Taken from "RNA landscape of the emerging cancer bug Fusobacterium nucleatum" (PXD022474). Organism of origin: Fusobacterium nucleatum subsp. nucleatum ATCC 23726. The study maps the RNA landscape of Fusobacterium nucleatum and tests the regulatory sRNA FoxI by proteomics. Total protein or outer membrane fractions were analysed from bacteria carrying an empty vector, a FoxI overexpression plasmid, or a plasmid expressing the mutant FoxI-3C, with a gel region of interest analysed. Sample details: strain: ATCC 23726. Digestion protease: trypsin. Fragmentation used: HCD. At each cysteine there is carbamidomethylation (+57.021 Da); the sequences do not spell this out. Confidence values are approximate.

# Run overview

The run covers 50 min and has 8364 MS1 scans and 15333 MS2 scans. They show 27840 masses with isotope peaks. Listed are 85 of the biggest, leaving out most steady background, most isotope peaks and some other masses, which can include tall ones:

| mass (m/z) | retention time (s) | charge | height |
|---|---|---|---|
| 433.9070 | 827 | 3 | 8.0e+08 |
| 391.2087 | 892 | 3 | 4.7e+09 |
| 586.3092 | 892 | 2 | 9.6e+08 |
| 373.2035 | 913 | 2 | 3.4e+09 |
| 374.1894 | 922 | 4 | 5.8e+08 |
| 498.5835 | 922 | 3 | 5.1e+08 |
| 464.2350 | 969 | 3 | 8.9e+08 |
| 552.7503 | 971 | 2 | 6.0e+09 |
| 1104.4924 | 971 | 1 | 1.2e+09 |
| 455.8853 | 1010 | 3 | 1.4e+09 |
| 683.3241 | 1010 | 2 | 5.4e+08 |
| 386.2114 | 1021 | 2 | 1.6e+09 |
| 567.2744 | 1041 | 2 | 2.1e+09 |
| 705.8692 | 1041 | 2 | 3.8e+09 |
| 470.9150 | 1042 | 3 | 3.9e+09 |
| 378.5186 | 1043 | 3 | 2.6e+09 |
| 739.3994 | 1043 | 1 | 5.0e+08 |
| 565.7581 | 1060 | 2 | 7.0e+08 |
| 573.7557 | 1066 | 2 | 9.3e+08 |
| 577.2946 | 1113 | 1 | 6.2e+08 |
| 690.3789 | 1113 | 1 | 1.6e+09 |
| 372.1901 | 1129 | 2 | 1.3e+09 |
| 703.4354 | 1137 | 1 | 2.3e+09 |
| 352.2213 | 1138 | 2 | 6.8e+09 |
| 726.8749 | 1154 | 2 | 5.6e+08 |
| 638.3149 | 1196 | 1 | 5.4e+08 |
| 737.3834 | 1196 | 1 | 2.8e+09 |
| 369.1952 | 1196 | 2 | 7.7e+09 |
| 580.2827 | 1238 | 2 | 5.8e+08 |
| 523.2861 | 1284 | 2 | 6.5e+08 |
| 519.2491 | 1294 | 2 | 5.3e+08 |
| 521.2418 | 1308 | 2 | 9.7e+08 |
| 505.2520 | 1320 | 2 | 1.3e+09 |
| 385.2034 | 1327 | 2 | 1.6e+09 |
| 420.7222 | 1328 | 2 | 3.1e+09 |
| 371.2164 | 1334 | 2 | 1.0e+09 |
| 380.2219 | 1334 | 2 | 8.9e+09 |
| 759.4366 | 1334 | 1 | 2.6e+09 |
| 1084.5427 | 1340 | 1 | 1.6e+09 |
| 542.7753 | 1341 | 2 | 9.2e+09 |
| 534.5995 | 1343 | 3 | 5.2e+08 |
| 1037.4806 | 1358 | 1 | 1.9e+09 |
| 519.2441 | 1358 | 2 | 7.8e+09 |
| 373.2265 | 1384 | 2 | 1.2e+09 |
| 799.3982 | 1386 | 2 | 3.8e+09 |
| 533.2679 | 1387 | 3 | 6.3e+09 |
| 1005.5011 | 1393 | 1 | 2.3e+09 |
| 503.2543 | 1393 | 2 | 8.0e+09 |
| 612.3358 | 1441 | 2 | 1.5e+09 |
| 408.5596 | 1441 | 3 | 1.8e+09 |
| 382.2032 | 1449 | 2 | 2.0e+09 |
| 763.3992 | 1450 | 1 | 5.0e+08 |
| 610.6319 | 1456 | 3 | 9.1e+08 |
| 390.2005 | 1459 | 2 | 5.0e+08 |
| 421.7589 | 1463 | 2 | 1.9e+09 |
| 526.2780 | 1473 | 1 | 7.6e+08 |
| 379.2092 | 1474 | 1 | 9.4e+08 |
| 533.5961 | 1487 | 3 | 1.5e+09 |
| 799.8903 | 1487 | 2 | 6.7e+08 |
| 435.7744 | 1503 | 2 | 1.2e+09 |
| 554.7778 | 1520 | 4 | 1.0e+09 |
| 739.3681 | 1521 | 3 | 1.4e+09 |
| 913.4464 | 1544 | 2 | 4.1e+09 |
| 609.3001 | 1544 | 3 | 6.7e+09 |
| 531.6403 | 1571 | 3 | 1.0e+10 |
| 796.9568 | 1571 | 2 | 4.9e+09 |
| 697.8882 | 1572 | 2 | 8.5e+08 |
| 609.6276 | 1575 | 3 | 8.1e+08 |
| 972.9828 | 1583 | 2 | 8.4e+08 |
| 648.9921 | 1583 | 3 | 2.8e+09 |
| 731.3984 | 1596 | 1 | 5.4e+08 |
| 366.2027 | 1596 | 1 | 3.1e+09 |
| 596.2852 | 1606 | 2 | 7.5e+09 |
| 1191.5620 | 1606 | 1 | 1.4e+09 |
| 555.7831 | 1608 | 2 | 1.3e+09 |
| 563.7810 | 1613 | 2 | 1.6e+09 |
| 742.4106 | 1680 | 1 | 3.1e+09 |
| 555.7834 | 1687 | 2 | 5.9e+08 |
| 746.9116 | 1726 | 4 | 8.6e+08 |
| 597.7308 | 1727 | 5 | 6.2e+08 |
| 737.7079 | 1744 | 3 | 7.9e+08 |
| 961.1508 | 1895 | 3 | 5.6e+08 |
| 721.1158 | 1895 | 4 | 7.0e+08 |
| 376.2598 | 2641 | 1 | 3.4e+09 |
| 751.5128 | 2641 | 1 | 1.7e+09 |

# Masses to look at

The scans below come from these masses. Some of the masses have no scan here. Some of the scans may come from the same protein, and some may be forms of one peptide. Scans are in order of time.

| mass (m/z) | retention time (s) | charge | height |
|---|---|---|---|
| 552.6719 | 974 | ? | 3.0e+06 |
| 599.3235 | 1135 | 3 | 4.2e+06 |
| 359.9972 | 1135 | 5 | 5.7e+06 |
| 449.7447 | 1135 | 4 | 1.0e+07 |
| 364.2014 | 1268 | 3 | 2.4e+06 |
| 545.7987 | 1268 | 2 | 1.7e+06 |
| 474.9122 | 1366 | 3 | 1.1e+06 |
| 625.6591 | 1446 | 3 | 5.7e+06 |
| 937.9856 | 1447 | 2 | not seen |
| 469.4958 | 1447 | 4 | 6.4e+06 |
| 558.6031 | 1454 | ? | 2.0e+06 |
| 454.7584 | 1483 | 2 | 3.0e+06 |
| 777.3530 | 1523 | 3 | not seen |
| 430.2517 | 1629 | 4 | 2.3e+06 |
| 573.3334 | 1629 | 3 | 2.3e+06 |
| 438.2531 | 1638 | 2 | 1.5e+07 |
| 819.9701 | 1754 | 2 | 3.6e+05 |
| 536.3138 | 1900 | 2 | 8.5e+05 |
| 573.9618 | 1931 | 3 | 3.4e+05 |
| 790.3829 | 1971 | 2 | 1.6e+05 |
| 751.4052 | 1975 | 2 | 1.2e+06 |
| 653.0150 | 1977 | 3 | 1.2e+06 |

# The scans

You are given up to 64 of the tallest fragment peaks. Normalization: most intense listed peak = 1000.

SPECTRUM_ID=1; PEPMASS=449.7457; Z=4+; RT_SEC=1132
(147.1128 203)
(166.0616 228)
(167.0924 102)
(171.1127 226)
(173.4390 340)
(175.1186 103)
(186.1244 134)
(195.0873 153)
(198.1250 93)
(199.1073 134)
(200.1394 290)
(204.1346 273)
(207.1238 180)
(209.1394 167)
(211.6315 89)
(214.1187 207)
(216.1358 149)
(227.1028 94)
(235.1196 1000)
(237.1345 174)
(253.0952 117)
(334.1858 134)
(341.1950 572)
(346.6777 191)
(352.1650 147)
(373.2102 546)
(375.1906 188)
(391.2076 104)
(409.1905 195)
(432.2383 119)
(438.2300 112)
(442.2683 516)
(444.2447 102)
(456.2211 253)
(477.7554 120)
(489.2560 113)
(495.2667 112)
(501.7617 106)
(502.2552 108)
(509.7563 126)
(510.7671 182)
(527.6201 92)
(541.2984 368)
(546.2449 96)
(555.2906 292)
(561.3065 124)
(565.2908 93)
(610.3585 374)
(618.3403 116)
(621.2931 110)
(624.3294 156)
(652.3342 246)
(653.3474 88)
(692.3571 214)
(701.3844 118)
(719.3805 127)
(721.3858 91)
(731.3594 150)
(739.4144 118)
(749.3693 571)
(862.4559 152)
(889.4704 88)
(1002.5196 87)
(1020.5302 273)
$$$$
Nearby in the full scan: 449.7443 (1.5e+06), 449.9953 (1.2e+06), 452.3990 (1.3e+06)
ID: SKPHVNIGTIGHVDHGK - very high
Protein: Elongation factor Tu (tuf, Q8R603)
Marked peaks: 147.1128: y1 | 186.1244: y2-H2O | 198.1250: b2-H2O | 199.1073: b2-NH3 | 204.1346: y2 | 216.1358: b2 | 334.1858: int(PHV) | 341.1950: y3 | 346.6777: y6++ | 352.1650: int(HVD) | 375.1906: y7++ | 432.2383: b4-H2O | 456.2211: y4 | 495.2667: y14+++ | 501.7617: y10-H2O++ | 502.2552: y10-NH3++ | 510.7671: y10++ | 527.6201: y15+++ | 555.2906: y5 | 618.3403: int(PHVNIG) | 624.3294: y12++ | 692.3571: y6 | 719.3805: b14-H2O++ | 731.3594: y7-H2O | 749.3693: y7 | 862.4559: y8 | 1002.5196: y10-H2O | 1020.5302: y10

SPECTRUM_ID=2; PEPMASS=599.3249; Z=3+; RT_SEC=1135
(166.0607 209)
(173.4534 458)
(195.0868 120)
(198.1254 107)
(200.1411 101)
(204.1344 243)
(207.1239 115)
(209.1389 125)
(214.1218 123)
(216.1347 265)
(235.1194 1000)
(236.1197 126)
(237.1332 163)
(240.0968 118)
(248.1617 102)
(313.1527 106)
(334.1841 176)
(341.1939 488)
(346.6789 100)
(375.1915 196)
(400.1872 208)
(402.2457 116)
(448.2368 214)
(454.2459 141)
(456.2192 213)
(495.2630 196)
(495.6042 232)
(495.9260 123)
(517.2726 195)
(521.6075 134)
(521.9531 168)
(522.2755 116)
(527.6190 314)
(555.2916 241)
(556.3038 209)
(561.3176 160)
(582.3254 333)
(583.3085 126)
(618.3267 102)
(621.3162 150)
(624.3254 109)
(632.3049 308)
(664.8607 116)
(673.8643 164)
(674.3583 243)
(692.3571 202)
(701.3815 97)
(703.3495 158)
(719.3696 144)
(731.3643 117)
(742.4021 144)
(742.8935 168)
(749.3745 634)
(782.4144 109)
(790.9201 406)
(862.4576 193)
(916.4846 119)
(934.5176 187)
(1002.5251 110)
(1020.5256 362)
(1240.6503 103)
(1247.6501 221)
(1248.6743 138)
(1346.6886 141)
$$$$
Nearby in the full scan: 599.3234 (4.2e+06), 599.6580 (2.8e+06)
Same neutral mass as scan 1, in a different charge state and at about the same time. Recurring here: that scan's y6++, y7, y7++, y8, y10, y12++, y14+++ and y15+++.
ID: SKPHVNIGTIGHVDHGK - very high
Protein: Elongation factor Tu (tuf, Q8R603)
Marked peaks: 195.0868: int(GH) | 198.1254: b2-H2O | 204.1344: y2 | 207.1239: int(PH-CO) | 209.1389: int(HV-CO) | 216.1347: b2 | 235.1194: int(PH) | 237.1332: int(HV) | 341.1939: y3 | 346.6789: y6++ | 375.1915: y7++ | 456.2192: y4 | 495.2630: y14+++ | 527.6190: y15+++ | 555.2916: y5 | 561.3176: int(PHVNI) | 624.3254: y12++ | 664.8607: y13-H2O++ | 673.8643: y13++ | 692.3571: y6 | 731.3643: y7-H2O | 742.4021: y14++ | 749.3745: y7 | 782.4144: y15-NH3++ | 790.9201: y15++ | 862.4576: y8 | 934.5176: b9 | 1002.5251: y10-H2O | 1020.5256: y10 | 1247.6501: y12

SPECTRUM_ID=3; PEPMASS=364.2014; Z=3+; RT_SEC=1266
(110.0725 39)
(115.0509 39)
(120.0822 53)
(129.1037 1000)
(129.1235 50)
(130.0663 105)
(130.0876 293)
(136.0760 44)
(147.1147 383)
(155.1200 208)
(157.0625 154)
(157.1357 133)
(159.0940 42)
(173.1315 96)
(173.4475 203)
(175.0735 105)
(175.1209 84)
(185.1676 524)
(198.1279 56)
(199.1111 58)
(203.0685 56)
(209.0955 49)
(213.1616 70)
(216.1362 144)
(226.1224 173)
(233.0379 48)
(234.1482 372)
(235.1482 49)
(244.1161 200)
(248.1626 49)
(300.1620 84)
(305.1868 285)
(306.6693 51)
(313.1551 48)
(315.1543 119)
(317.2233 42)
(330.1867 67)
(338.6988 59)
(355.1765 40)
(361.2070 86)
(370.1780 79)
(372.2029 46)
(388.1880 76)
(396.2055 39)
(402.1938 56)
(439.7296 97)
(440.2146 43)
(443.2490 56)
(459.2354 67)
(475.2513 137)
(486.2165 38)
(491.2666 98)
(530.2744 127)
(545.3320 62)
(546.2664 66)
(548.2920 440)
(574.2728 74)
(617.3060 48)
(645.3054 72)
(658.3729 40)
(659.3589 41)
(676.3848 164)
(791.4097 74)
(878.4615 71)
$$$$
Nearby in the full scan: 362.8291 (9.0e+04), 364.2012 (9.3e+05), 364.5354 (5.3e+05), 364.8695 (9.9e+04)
ID: VLSDKGWASK - very high
Protein: Elongation factor Tu (tuf, Q8R603)
Marked peaks: 129.1037: y1-H2O | 130.0876: y1-NH3 | 147.1147: y1 | 159.0940: imm(W) | 175.0735: int(SD-CO) | 185.1676: a2 | 203.0685: int(SD) | 213.1616: b2 | 216.1362: y2-H2O | 234.1482: y2 | 305.1868: y3 | 330.1867: y6-NH3++ | 338.6988: y6++ | 388.1880: int(SDKG) | 396.2055: y7++ | 439.7296: y8++ | 443.2490: int(KGWA) | 491.2666: y4 | 530.2744: y5-H2O | 548.2920: y5 | 658.3729: y6-H2O | 659.3589: y6-NH3 | 676.3848: y6 | 791.4097: y7 | 878.4615: y8

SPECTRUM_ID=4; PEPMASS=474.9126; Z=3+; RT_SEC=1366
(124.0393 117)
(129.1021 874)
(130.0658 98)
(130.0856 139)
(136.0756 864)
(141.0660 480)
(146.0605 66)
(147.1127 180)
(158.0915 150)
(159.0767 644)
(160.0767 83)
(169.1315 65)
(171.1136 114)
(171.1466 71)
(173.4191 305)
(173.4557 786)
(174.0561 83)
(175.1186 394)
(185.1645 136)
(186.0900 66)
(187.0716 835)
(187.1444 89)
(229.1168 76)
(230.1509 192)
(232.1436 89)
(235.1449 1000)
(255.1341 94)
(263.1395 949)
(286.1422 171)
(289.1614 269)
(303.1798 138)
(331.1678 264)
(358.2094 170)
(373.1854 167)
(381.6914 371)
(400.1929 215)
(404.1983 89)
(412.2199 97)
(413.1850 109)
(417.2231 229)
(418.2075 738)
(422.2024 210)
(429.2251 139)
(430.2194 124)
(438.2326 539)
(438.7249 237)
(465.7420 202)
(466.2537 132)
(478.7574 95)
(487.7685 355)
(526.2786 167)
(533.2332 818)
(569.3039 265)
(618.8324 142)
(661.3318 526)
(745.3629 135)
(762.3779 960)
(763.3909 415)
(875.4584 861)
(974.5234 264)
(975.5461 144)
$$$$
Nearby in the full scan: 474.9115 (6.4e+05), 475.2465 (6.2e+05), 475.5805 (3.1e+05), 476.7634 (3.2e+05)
ID: GEVYVLTKDEGGR - very high
Protein: Elongation factor Tu (tuf, Q8R603)
Marked peaks: 136.0756: imm(Y) | 158.0915: y1-NH3 | 159.0767: a2 | 175.1186: y1 | 187.0716: b2 | 229.1168: int(EV) | 230.1509: int(TK) | 232.1436: y2 | 235.1449: int(VY-CO) | 263.1395: int(VY) | 286.1422: b3 | 289.1614: y3 | 331.1678: y6++ | 381.6914: y7++ | 400.1929: y4-H2O | 418.2075: y4 | 429.2251: y8-H2O++ | 438.2326: y8++ | 478.7574: y9-H2O++ | 487.7685: y9++ | 533.2332: y5 | 569.3039: y10++ | 618.8324: y11++ | 661.3318: y6 | 762.3779: y7 | 875.4584: y8 | 974.5234: y9

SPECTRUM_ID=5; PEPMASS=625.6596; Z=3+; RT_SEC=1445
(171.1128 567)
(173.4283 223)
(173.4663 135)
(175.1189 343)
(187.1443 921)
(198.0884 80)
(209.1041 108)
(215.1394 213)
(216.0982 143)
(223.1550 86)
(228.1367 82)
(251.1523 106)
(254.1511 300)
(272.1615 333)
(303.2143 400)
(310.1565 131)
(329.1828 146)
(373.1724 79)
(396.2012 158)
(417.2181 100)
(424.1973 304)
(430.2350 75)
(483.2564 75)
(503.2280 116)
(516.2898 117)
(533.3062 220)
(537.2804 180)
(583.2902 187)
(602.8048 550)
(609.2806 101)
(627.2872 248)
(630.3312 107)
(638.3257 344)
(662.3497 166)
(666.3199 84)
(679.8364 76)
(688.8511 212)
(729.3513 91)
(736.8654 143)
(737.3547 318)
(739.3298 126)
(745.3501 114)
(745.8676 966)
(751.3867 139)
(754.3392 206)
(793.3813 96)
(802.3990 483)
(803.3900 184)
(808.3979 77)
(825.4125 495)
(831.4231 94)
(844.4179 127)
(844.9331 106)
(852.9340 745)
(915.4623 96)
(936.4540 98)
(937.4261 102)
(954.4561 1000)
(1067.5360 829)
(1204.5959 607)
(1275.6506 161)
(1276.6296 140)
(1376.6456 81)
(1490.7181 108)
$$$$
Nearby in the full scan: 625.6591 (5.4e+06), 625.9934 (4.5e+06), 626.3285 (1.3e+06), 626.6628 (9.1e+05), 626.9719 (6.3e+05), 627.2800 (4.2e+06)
ID: GITINTAHIEYETEKR - very high
Protein: Elongation factor Tu (tuf, Q8R603)
Marked peaks: 171.1128: b2 | 175.1189: y1 | 187.1443: int(IT-CO) | 198.0884: int(NT-H2O) | 209.1041: int(AH) | 215.1394: int(IT) | 216.0982: int(NT) | 223.1550: int(HI-CO) | 228.1367: int(IN) | 251.1523: int(HI) | 254.1511: b3-H2O | 272.1615: b3 | 303.2143: y2 | 329.1828: int(TIN) | 396.2012: b8-NH3++ | 424.1973: int(NTAH) | 533.3062: y4 | 602.8048: y9++ | 638.3257: y10++ | 662.3497: y5 | 679.8364: y11-H2O++ | 688.8511: y11++ | 736.8654: y12-H2O++ | 737.3547: y12-NH3++ | 745.8676: y12++ | 802.3990: y13++ | 808.3979: y6-NH3 | 825.4125: y6 | 844.4179: y14-NH3++ | 852.9340: y14++ | 936.4540: y7-H2O | 937.4261: y7-NH3 | 954.4561: y7 | 1067.5360: y8 | 1204.5959: y9 | 1275.6506: y10 | 1490.7181: y12

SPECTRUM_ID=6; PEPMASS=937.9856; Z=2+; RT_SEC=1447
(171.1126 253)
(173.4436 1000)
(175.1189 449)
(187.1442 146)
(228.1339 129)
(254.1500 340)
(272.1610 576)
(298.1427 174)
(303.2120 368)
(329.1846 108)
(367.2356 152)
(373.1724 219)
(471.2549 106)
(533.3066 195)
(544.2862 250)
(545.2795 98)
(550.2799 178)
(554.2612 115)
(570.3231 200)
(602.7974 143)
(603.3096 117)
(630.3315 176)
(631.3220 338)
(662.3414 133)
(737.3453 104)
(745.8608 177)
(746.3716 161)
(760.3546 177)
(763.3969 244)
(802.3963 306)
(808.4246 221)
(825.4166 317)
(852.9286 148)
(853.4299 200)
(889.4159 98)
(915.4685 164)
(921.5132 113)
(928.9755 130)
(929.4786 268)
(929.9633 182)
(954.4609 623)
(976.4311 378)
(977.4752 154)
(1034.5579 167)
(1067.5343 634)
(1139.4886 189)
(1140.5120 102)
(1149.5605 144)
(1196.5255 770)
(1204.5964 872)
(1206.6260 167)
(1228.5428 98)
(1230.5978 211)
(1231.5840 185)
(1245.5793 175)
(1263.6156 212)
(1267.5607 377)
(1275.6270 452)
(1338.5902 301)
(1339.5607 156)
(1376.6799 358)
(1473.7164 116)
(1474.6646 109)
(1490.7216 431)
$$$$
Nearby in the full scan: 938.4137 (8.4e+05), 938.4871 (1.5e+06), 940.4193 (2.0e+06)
Same neutral mass as scan 5, in a different charge state and at about the same time. Shared peaks include that scan's y8, y9, y9++, y10, y12, y12++, y13++ and y14++.
ID: GITINTAHIEYETEKR - very high
Protein: Elongation factor Tu (tuf, Q8R603)
Marked peaks: 171.1126: b2 | 175.1189: y1 | 228.1339: int(IN) | 254.1500: b3-H2O | 272.1610: b3 | 303.2120: y2 | 367.2356: b4-H2O | 533.3066: y4 | 602.7974: y9++ | 662.3414: y5 | 737.3453: y12-NH3++ | 745.8608: y12++ | 802.3963: y13++ | 808.4246: b8 | 825.4166: y6 | 852.9286: y14++ | 853.4299: y14++ isotope | 921.5132: b9 | 928.9755: precursor-H2O++ | 929.4786: precursor-NH3++ | 954.4609: y7 | 1067.5343: y8 | 1204.5964: y9 | 1275.6270: y10 | 1376.6799: y11 | 1473.7164: y12-NH3 | 1490.7216: y12

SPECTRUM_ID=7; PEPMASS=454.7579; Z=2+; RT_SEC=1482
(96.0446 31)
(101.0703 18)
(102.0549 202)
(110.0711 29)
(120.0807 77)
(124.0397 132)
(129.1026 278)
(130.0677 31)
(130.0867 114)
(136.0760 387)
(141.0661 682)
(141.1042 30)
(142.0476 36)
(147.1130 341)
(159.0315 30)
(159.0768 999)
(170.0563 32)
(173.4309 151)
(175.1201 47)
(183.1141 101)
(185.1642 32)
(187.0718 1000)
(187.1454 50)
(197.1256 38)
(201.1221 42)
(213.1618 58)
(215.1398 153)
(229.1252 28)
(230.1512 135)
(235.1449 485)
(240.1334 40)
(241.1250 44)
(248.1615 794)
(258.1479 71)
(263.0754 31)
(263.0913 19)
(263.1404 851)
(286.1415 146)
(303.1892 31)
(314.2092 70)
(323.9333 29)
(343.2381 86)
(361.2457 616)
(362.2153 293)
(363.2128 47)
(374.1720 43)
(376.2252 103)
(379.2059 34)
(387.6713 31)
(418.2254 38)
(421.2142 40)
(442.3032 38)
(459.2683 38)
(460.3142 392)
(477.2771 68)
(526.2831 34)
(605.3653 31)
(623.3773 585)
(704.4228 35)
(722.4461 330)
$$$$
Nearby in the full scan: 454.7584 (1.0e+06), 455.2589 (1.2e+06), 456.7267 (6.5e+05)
Compared with scan 4, the neutral mass is about 514.21 Da lighter. The peaks in common include that scan's b2 and b3. Moved by the same mass: scan 4's y6 to 147.1130 (y1 here), y7 to 248.1615 (y2 here), y8 to 361.2457 (y3 here), y9 to 460.3142 (y4 here).
ID: GEVYVLTK - very high
Protein: Elongation factor Tu (tuf, Q8R603)
Marked peaks: 102.0549: imm(E) | 129.1026: y1-H2O | 130.0867: y1-NH3 | 136.0760: imm(Y) | 147.1130: y1 | 159.0768: a2 | 185.1642: int(VL-CO) | 187.0718: b2 | 187.1454: int(LT-CO) | 213.1618: int(VL) | 215.1398: int(LT) | 230.1512: y2-H2O | 235.1449: int(VY-CO) | 248.1615: y2 | 258.1479: a3 | 263.1404: int(VY) | 286.1415: b3 | 303.1892: y5-H2O++ | 314.2092: int(VLT) | 343.2381: y3-H2O | 361.2457: y3 | 376.2252: int(YVL) | 442.3032: y4-H2O | 460.3142: y4 | 605.3653: y5-H2O | 623.3773: y5 | 722.4461: y6

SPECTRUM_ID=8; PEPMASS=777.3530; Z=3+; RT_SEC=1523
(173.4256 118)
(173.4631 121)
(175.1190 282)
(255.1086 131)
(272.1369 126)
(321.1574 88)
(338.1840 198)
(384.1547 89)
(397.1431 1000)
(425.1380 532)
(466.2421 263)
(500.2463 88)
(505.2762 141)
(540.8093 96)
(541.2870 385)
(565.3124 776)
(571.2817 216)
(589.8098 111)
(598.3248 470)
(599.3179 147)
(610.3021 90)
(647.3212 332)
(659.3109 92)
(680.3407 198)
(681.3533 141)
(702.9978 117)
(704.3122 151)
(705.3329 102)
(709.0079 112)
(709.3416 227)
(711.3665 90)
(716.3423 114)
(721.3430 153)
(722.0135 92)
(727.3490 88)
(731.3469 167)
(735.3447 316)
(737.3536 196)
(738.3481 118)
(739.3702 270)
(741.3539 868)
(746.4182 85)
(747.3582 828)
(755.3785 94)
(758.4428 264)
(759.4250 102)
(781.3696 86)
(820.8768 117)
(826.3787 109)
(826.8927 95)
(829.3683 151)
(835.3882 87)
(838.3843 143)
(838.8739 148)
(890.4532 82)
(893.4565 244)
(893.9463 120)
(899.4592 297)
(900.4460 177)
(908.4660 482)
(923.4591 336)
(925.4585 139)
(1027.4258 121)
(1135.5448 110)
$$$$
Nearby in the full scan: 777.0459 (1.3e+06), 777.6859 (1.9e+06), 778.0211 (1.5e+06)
ID: none found

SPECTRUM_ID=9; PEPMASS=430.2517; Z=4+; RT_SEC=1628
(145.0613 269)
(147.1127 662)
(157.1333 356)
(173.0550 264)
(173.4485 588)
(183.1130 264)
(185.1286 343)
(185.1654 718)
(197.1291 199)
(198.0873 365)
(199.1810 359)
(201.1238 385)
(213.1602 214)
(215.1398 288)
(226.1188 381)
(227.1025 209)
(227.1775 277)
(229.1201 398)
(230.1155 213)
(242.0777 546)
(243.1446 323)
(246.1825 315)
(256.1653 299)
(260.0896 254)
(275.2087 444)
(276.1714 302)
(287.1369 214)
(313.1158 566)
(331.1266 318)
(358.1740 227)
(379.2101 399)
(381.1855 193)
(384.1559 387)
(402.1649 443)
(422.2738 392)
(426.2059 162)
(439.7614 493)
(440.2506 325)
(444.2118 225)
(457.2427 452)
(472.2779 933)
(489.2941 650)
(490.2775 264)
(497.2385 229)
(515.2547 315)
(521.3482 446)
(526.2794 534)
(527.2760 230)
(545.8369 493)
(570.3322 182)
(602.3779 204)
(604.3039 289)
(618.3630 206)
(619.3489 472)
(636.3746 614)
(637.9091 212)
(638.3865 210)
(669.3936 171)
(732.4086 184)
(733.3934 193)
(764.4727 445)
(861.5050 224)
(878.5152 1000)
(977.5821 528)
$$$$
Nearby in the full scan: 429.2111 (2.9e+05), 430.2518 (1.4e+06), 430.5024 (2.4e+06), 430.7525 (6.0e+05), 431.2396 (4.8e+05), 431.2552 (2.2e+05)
ID: LDGSAALLVNKDVFKK - very high
Protein: ABC transporter, solute-binding protein (HMPREF0397_0709, D5RBX4)
Marked peaks: 147.1127: y1 | 201.1238: a2 | 229.1201: b2 | 230.1155: int(SAA) | 242.0777: int(DGS-H2O) | 256.1653: int(AAL) | 260.0896: int(DGS) | 275.2087: y2 | 287.1369: int(GSAA) | 331.1266: int(DGSA) | 358.1740: int(NKD) | 422.2738: y3 | 426.2059: b5-H2O | 439.7614: y7++ | 444.2118: b5 | 457.2427: int(VNKD) | 489.2941: y8++ | 497.2385: b6-H2O | 515.2547: b6 | 521.3482: y4 | 545.8369: y9++ | 602.3779: y10++ | 618.3630: y5-H2O | 619.3489: y5-NH3 | 636.3746: y5 | 764.4727: y6 | 878.5152: y7 | 977.5821: y8

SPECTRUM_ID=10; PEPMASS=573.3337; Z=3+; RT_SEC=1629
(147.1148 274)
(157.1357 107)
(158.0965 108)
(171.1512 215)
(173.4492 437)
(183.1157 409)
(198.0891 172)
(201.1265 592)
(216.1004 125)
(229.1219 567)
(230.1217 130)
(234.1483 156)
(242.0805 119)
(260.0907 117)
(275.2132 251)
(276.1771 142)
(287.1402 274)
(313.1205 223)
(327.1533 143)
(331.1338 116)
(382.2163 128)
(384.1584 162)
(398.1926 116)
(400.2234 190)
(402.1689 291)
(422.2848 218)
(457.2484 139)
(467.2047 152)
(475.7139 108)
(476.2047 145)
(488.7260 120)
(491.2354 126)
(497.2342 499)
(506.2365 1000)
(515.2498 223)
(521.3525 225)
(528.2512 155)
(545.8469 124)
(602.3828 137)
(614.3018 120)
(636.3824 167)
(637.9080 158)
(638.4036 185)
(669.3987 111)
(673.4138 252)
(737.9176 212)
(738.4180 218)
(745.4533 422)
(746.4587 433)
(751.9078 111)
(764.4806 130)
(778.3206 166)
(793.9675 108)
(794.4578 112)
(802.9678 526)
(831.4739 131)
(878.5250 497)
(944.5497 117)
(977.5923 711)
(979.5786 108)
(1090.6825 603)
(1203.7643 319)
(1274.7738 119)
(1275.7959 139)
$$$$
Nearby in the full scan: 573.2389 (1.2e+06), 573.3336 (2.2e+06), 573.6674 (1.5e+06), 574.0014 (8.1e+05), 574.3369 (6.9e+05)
Same neutral mass as scan 9, in a different charge state and at about the same time. Shared peaks include scan 9's y3, y4, y5, y6, y7, y8, y9++ and y10++.
ID: LDGSAALLVNKDVFKK - very high
Protein: ABC transporter, solute-binding protein (HMPREF0397_0709, D5RBX4)
Marked peaks: 147.1148: y1 | 198.0891: int(GSA-H2O) | 201.1265: a2 | 216.1004: int(GSA) | 229.1219: b2 | 242.0805: int(DGS-H2O) | 260.0907: int(DGS) | 275.2132: y2 | 276.1771: int(FK) | 287.1402: int(GSAA) | 422.2848: y3 | 457.2484: int(VNKD) | 515.2498: b6 | 521.3525: y4 | 545.8469: y9++ | 602.3828: y10++ | 636.3824: y5 | 637.9080: y11++ | 638.4036: y11++ isotope | 745.4533: y14++ | 746.4587: y6-H2O | 764.4806: y6 | 793.9675: y15-H2O++ | 794.4578: y15-NH3++ | 802.9678: y15++ | 878.5250: y7 | 977.5923: y8 | 1090.6825: y9 | 1203.7643: y10

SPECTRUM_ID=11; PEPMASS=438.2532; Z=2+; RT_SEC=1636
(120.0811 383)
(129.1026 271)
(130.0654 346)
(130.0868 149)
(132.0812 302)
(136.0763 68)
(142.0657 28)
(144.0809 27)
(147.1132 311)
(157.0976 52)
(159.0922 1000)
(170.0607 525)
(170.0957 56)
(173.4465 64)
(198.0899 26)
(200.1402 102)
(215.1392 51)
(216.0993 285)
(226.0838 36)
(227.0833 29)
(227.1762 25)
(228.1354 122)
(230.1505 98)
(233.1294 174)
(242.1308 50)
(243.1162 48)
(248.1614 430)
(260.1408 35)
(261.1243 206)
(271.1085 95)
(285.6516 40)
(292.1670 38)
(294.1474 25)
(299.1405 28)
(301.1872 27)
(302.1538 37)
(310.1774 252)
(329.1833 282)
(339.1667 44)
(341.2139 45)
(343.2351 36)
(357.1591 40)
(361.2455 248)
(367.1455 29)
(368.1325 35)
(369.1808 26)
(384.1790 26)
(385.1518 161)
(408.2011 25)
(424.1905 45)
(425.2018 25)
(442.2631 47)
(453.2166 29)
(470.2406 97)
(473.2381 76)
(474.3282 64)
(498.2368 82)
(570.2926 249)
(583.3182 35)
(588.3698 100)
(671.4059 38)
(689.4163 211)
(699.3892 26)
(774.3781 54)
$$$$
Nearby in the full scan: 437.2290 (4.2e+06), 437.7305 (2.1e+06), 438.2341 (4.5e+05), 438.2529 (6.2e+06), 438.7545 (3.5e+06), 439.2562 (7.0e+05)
ID: WTNILTK - very high
Protein: ABC transporter, solute-binding protein (HMPREF0397_0709, D5RBX4)
Marked peaks: 129.1026: y1-H2O | 130.0868: y1-NH3 | 147.1132: y1 | 159.0922: imm(W) | 230.1505: y2-H2O | 248.1614: y2 | 260.1408: a2 | 329.1833: int(TNI) | 343.2351: y3-H2O | 361.2455: y3 | 385.1518: b3-NH3 | 442.2631: int(TNIL) | 474.3282: y4 | 498.2368: b4-NH3 | 588.3698: y5 | 671.4059: y6-H2O | 689.4163: y6

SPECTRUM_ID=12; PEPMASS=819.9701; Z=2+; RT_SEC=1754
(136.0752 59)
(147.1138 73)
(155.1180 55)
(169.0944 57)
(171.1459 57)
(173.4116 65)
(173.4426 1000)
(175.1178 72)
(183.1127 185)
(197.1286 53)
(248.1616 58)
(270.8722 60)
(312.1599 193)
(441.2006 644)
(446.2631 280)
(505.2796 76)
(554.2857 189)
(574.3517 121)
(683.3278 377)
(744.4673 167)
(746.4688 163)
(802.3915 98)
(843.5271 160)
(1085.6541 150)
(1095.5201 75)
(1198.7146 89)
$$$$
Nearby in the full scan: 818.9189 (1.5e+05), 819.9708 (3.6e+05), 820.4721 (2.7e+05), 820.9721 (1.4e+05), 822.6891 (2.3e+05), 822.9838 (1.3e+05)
ID: [Delta:H(2)C(2)]-VGEEIEIVGIKPTTK - high
Protein: Elongation factor Tu (tuf, Q8R603)
Marked peaks: 147.1138: y1 | 155.1180: a2 | 183.1127: b2 | 248.1616: y2 | 312.1599: b3 | 441.2006: b4 | 446.2631: y4 | 554.2857: b5 | 574.3517: y5 | 683.3278: b6 | 744.4673: y7 | 843.5271: y8 | 1085.6541: y10

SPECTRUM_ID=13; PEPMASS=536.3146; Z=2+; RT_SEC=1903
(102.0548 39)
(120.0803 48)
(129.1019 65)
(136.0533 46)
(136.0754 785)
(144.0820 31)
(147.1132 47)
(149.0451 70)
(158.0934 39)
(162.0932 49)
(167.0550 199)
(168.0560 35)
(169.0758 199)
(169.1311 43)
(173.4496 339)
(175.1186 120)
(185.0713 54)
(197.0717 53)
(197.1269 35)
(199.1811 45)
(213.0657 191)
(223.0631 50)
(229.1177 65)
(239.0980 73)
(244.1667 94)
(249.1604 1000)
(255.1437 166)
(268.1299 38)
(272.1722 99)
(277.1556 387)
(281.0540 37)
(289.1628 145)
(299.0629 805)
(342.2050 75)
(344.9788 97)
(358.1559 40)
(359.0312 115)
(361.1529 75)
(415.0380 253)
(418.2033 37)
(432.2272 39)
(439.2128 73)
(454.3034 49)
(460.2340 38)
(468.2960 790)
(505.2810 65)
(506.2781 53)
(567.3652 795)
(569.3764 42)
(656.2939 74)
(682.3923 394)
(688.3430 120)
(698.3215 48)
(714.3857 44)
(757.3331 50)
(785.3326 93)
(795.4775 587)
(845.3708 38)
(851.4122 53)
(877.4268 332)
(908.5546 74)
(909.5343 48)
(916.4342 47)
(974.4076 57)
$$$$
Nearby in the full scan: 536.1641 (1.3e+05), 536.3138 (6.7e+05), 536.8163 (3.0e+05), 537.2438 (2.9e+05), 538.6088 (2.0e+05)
ID: YLLDVPVPR - very high
Protein: Beta-eliminating lyase (tnaA, D5RF17)
Marked peaks: 136.0754: imm(Y) | 158.0934: y1-NH3 | 175.1186: y1 | 229.1177: int(LD) | 249.1604: a2 | 255.1437: y2-NH3 | 272.1722: y2 | 277.1556: b2 | 342.2050: int(LLD) | 468.2960: y4 | 567.3652: y5 | 682.3923: y6 | 795.4775: y7 | 908.5546: y8

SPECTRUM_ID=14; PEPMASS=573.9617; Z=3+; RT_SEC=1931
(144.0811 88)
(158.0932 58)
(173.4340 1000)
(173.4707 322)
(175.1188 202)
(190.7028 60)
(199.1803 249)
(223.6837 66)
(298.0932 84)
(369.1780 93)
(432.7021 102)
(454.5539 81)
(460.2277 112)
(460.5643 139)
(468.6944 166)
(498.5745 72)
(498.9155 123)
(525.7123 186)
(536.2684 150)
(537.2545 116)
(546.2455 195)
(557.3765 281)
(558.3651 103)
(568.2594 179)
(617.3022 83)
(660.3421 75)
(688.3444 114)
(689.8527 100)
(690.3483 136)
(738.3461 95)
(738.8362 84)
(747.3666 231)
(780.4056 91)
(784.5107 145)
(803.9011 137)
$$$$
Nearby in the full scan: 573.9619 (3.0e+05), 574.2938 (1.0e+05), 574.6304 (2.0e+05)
ID: LLDQGQAGDNIGVLLR, carrying a calcium ion in place of two protons (+37.947 Da) at an undetermined site - low
Protein: Elongation factor Tu (tuf, Q8R603), if the peptide is right
Marked peaks: 158.0932: y1-NH3 | 175.1188: y1 | 199.1803: a2 | 498.5745: y14+++ | 536.2684: y15+++ | 557.3765: y5 | 617.3022: y12-NH3++ | 689.8527: y13++ | 690.3483: y13++ isotope | 738.3461: y14-H2O++ | 738.8362: y14-NH3++ | 747.3666: y14++ | 784.5107: y7 | 803.9011: y15++

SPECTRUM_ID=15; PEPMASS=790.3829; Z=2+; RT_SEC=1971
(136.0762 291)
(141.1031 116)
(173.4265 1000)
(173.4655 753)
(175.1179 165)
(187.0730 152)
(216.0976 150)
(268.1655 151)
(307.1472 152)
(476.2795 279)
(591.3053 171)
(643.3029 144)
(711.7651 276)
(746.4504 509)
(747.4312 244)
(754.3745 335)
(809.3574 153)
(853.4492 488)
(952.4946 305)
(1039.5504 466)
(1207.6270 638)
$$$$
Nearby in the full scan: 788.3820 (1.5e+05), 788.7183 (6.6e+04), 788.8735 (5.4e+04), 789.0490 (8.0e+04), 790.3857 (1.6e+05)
ID: EGADPASVVYDTLSR - very high
Protein: Signal recognition particle receptor FtsY (ftsY, D5RCM6)
Marked peaks: 136.0762: imm(Y) | 175.1179: y1 | 187.0730: b2 | 476.2795: y4 | 591.3053: y5 | 754.3745: y6 | 853.4492: y7 | 952.4946: y8 | 1039.5504: y9 | 1207.6270: y11

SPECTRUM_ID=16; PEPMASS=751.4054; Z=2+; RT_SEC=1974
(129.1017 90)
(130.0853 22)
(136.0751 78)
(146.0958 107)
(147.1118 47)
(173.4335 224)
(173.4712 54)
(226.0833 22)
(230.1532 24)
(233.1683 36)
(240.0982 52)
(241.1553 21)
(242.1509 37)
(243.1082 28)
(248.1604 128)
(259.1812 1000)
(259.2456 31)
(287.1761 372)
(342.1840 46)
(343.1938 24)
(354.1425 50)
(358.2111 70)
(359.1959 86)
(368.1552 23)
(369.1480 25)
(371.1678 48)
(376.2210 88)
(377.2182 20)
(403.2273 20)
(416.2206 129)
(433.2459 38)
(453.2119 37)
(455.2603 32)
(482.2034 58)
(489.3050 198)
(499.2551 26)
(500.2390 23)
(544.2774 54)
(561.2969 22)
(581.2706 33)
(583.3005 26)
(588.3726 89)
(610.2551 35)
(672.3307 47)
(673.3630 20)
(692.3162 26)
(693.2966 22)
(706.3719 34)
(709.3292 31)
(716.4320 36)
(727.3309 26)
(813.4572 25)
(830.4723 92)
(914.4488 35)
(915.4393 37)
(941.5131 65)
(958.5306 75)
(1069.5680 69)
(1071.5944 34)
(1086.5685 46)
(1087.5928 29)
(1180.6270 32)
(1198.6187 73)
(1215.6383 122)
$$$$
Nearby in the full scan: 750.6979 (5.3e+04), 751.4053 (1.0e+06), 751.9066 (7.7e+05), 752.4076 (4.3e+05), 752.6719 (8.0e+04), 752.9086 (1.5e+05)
ID: no reliable match

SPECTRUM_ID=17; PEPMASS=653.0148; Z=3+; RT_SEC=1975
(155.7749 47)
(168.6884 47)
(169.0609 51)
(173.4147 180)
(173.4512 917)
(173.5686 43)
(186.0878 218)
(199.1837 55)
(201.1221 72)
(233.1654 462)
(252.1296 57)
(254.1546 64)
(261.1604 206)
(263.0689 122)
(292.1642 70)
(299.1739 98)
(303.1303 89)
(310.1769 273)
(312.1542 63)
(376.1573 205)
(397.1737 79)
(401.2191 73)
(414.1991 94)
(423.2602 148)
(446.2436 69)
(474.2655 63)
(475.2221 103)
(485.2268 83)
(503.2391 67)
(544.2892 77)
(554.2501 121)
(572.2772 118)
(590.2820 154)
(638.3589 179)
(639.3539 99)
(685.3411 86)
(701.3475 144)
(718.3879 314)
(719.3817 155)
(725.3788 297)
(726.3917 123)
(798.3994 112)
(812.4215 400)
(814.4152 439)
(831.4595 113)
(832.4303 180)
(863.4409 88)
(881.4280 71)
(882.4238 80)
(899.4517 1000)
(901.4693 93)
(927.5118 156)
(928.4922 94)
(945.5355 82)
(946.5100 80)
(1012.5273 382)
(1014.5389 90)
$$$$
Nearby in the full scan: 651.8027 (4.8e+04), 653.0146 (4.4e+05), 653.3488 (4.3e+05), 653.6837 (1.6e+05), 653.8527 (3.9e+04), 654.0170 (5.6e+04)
ID: FIGQLDGTILSSSSQIYK - very high
Protein: ABC transporter, solute-binding protein (HMPREF0397_0709, D5RBX4)
Marked peaks: 186.0878: int(GQ) | 201.1221: int(LS) | 233.1654: a2 | 261.1604: b2 | 292.1642: y2-H2O | 299.1739: int(IGQ) | 303.1303: int(SSQ) | 310.1769: y2 | 414.1991: int(GQLD) | 423.2602: y3 | 446.2436: b4 | 638.3589: y5 | 725.3788: y6 | 812.4215: y7 | 814.4152: b8-H2O | 832.4303: b8 | 881.4280: y8-H2O | 882.4238: y8-NH3 | 899.4517: y8 | 927.5118: b9-H2O | 928.4922: b9-NH3 | 1012.5273: y9

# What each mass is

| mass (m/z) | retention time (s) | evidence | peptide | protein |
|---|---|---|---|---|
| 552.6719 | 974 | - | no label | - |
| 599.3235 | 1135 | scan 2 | SKPHVNIGTIGHVDHGK | tuf |
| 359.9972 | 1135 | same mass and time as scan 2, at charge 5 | SKPHVNIGTIGHVDHGK | tuf |
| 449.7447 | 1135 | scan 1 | SKPHVNIGTIGHVDHGK | tuf |
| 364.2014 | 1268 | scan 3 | VLSDKGWASK | tuf |
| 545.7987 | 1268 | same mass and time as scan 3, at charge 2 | VLSDKGWASK | tuf |
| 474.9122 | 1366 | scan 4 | GEVYVLTKDEGGR | tuf |
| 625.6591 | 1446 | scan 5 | GITINTAHIEYETEKR | tuf |
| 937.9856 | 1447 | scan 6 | GITINTAHIEYETEKR | tuf |
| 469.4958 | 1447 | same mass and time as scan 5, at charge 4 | GITINTAHIEYETEKR | tuf |
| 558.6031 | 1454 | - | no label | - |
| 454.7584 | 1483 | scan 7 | GEVYVLTK | tuf |
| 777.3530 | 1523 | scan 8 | no label | - |
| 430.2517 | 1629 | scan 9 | LDGSAALLVNKDVFKK | ABC transporter, solute-binding protein (D5RBX4) |
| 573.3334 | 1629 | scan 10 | LDGSAALLVNKDVFKK | ABC transporter, solute-binding protein (D5RBX4) |
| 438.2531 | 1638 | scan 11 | WTNILTK | ABC transporter, solute-binding protein (D5RBX4) |
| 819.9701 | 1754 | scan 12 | [Delta:H(2)C(2)]-VGEEIEIVGIKPTTK | tuf |
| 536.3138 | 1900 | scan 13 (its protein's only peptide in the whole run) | YLLDVPVPR | tnaA (rests on one peptide) |
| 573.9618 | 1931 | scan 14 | LLDQGQAGDNIGVLLR with a calcium ion in place of two protons (+37.947 Da); the site is not settled (only a guess) | tuf, if the peptide is right |
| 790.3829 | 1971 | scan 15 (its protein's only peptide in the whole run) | EGADPASVVYDTLSR | ftsY (rests on one peptide) |
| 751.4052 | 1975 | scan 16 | no label | - |
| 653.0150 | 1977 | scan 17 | FIGQLDGTILSSSSQIYK | ABC transporter, solute-binding protein (D5RBX4) |

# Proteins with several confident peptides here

- Scans 1, 2, 3, 4, 5, 6, 7 and 12: 6 peptides of Elongation factor Tu (tuf, Q8R603). These scans cover residues 9-25, 35-44, 60-75, 239-253 and 307-319 of its 394 residues. Scan 14 may belong here too.
- Scans 9, 10, 11 and 17: 3 peptides of ABC transporter, solute-binding protein (HMPREF0397_0709, D5RBX4). These scans cover residues 135-150, 211-228 and 346-352 of its 352 residues.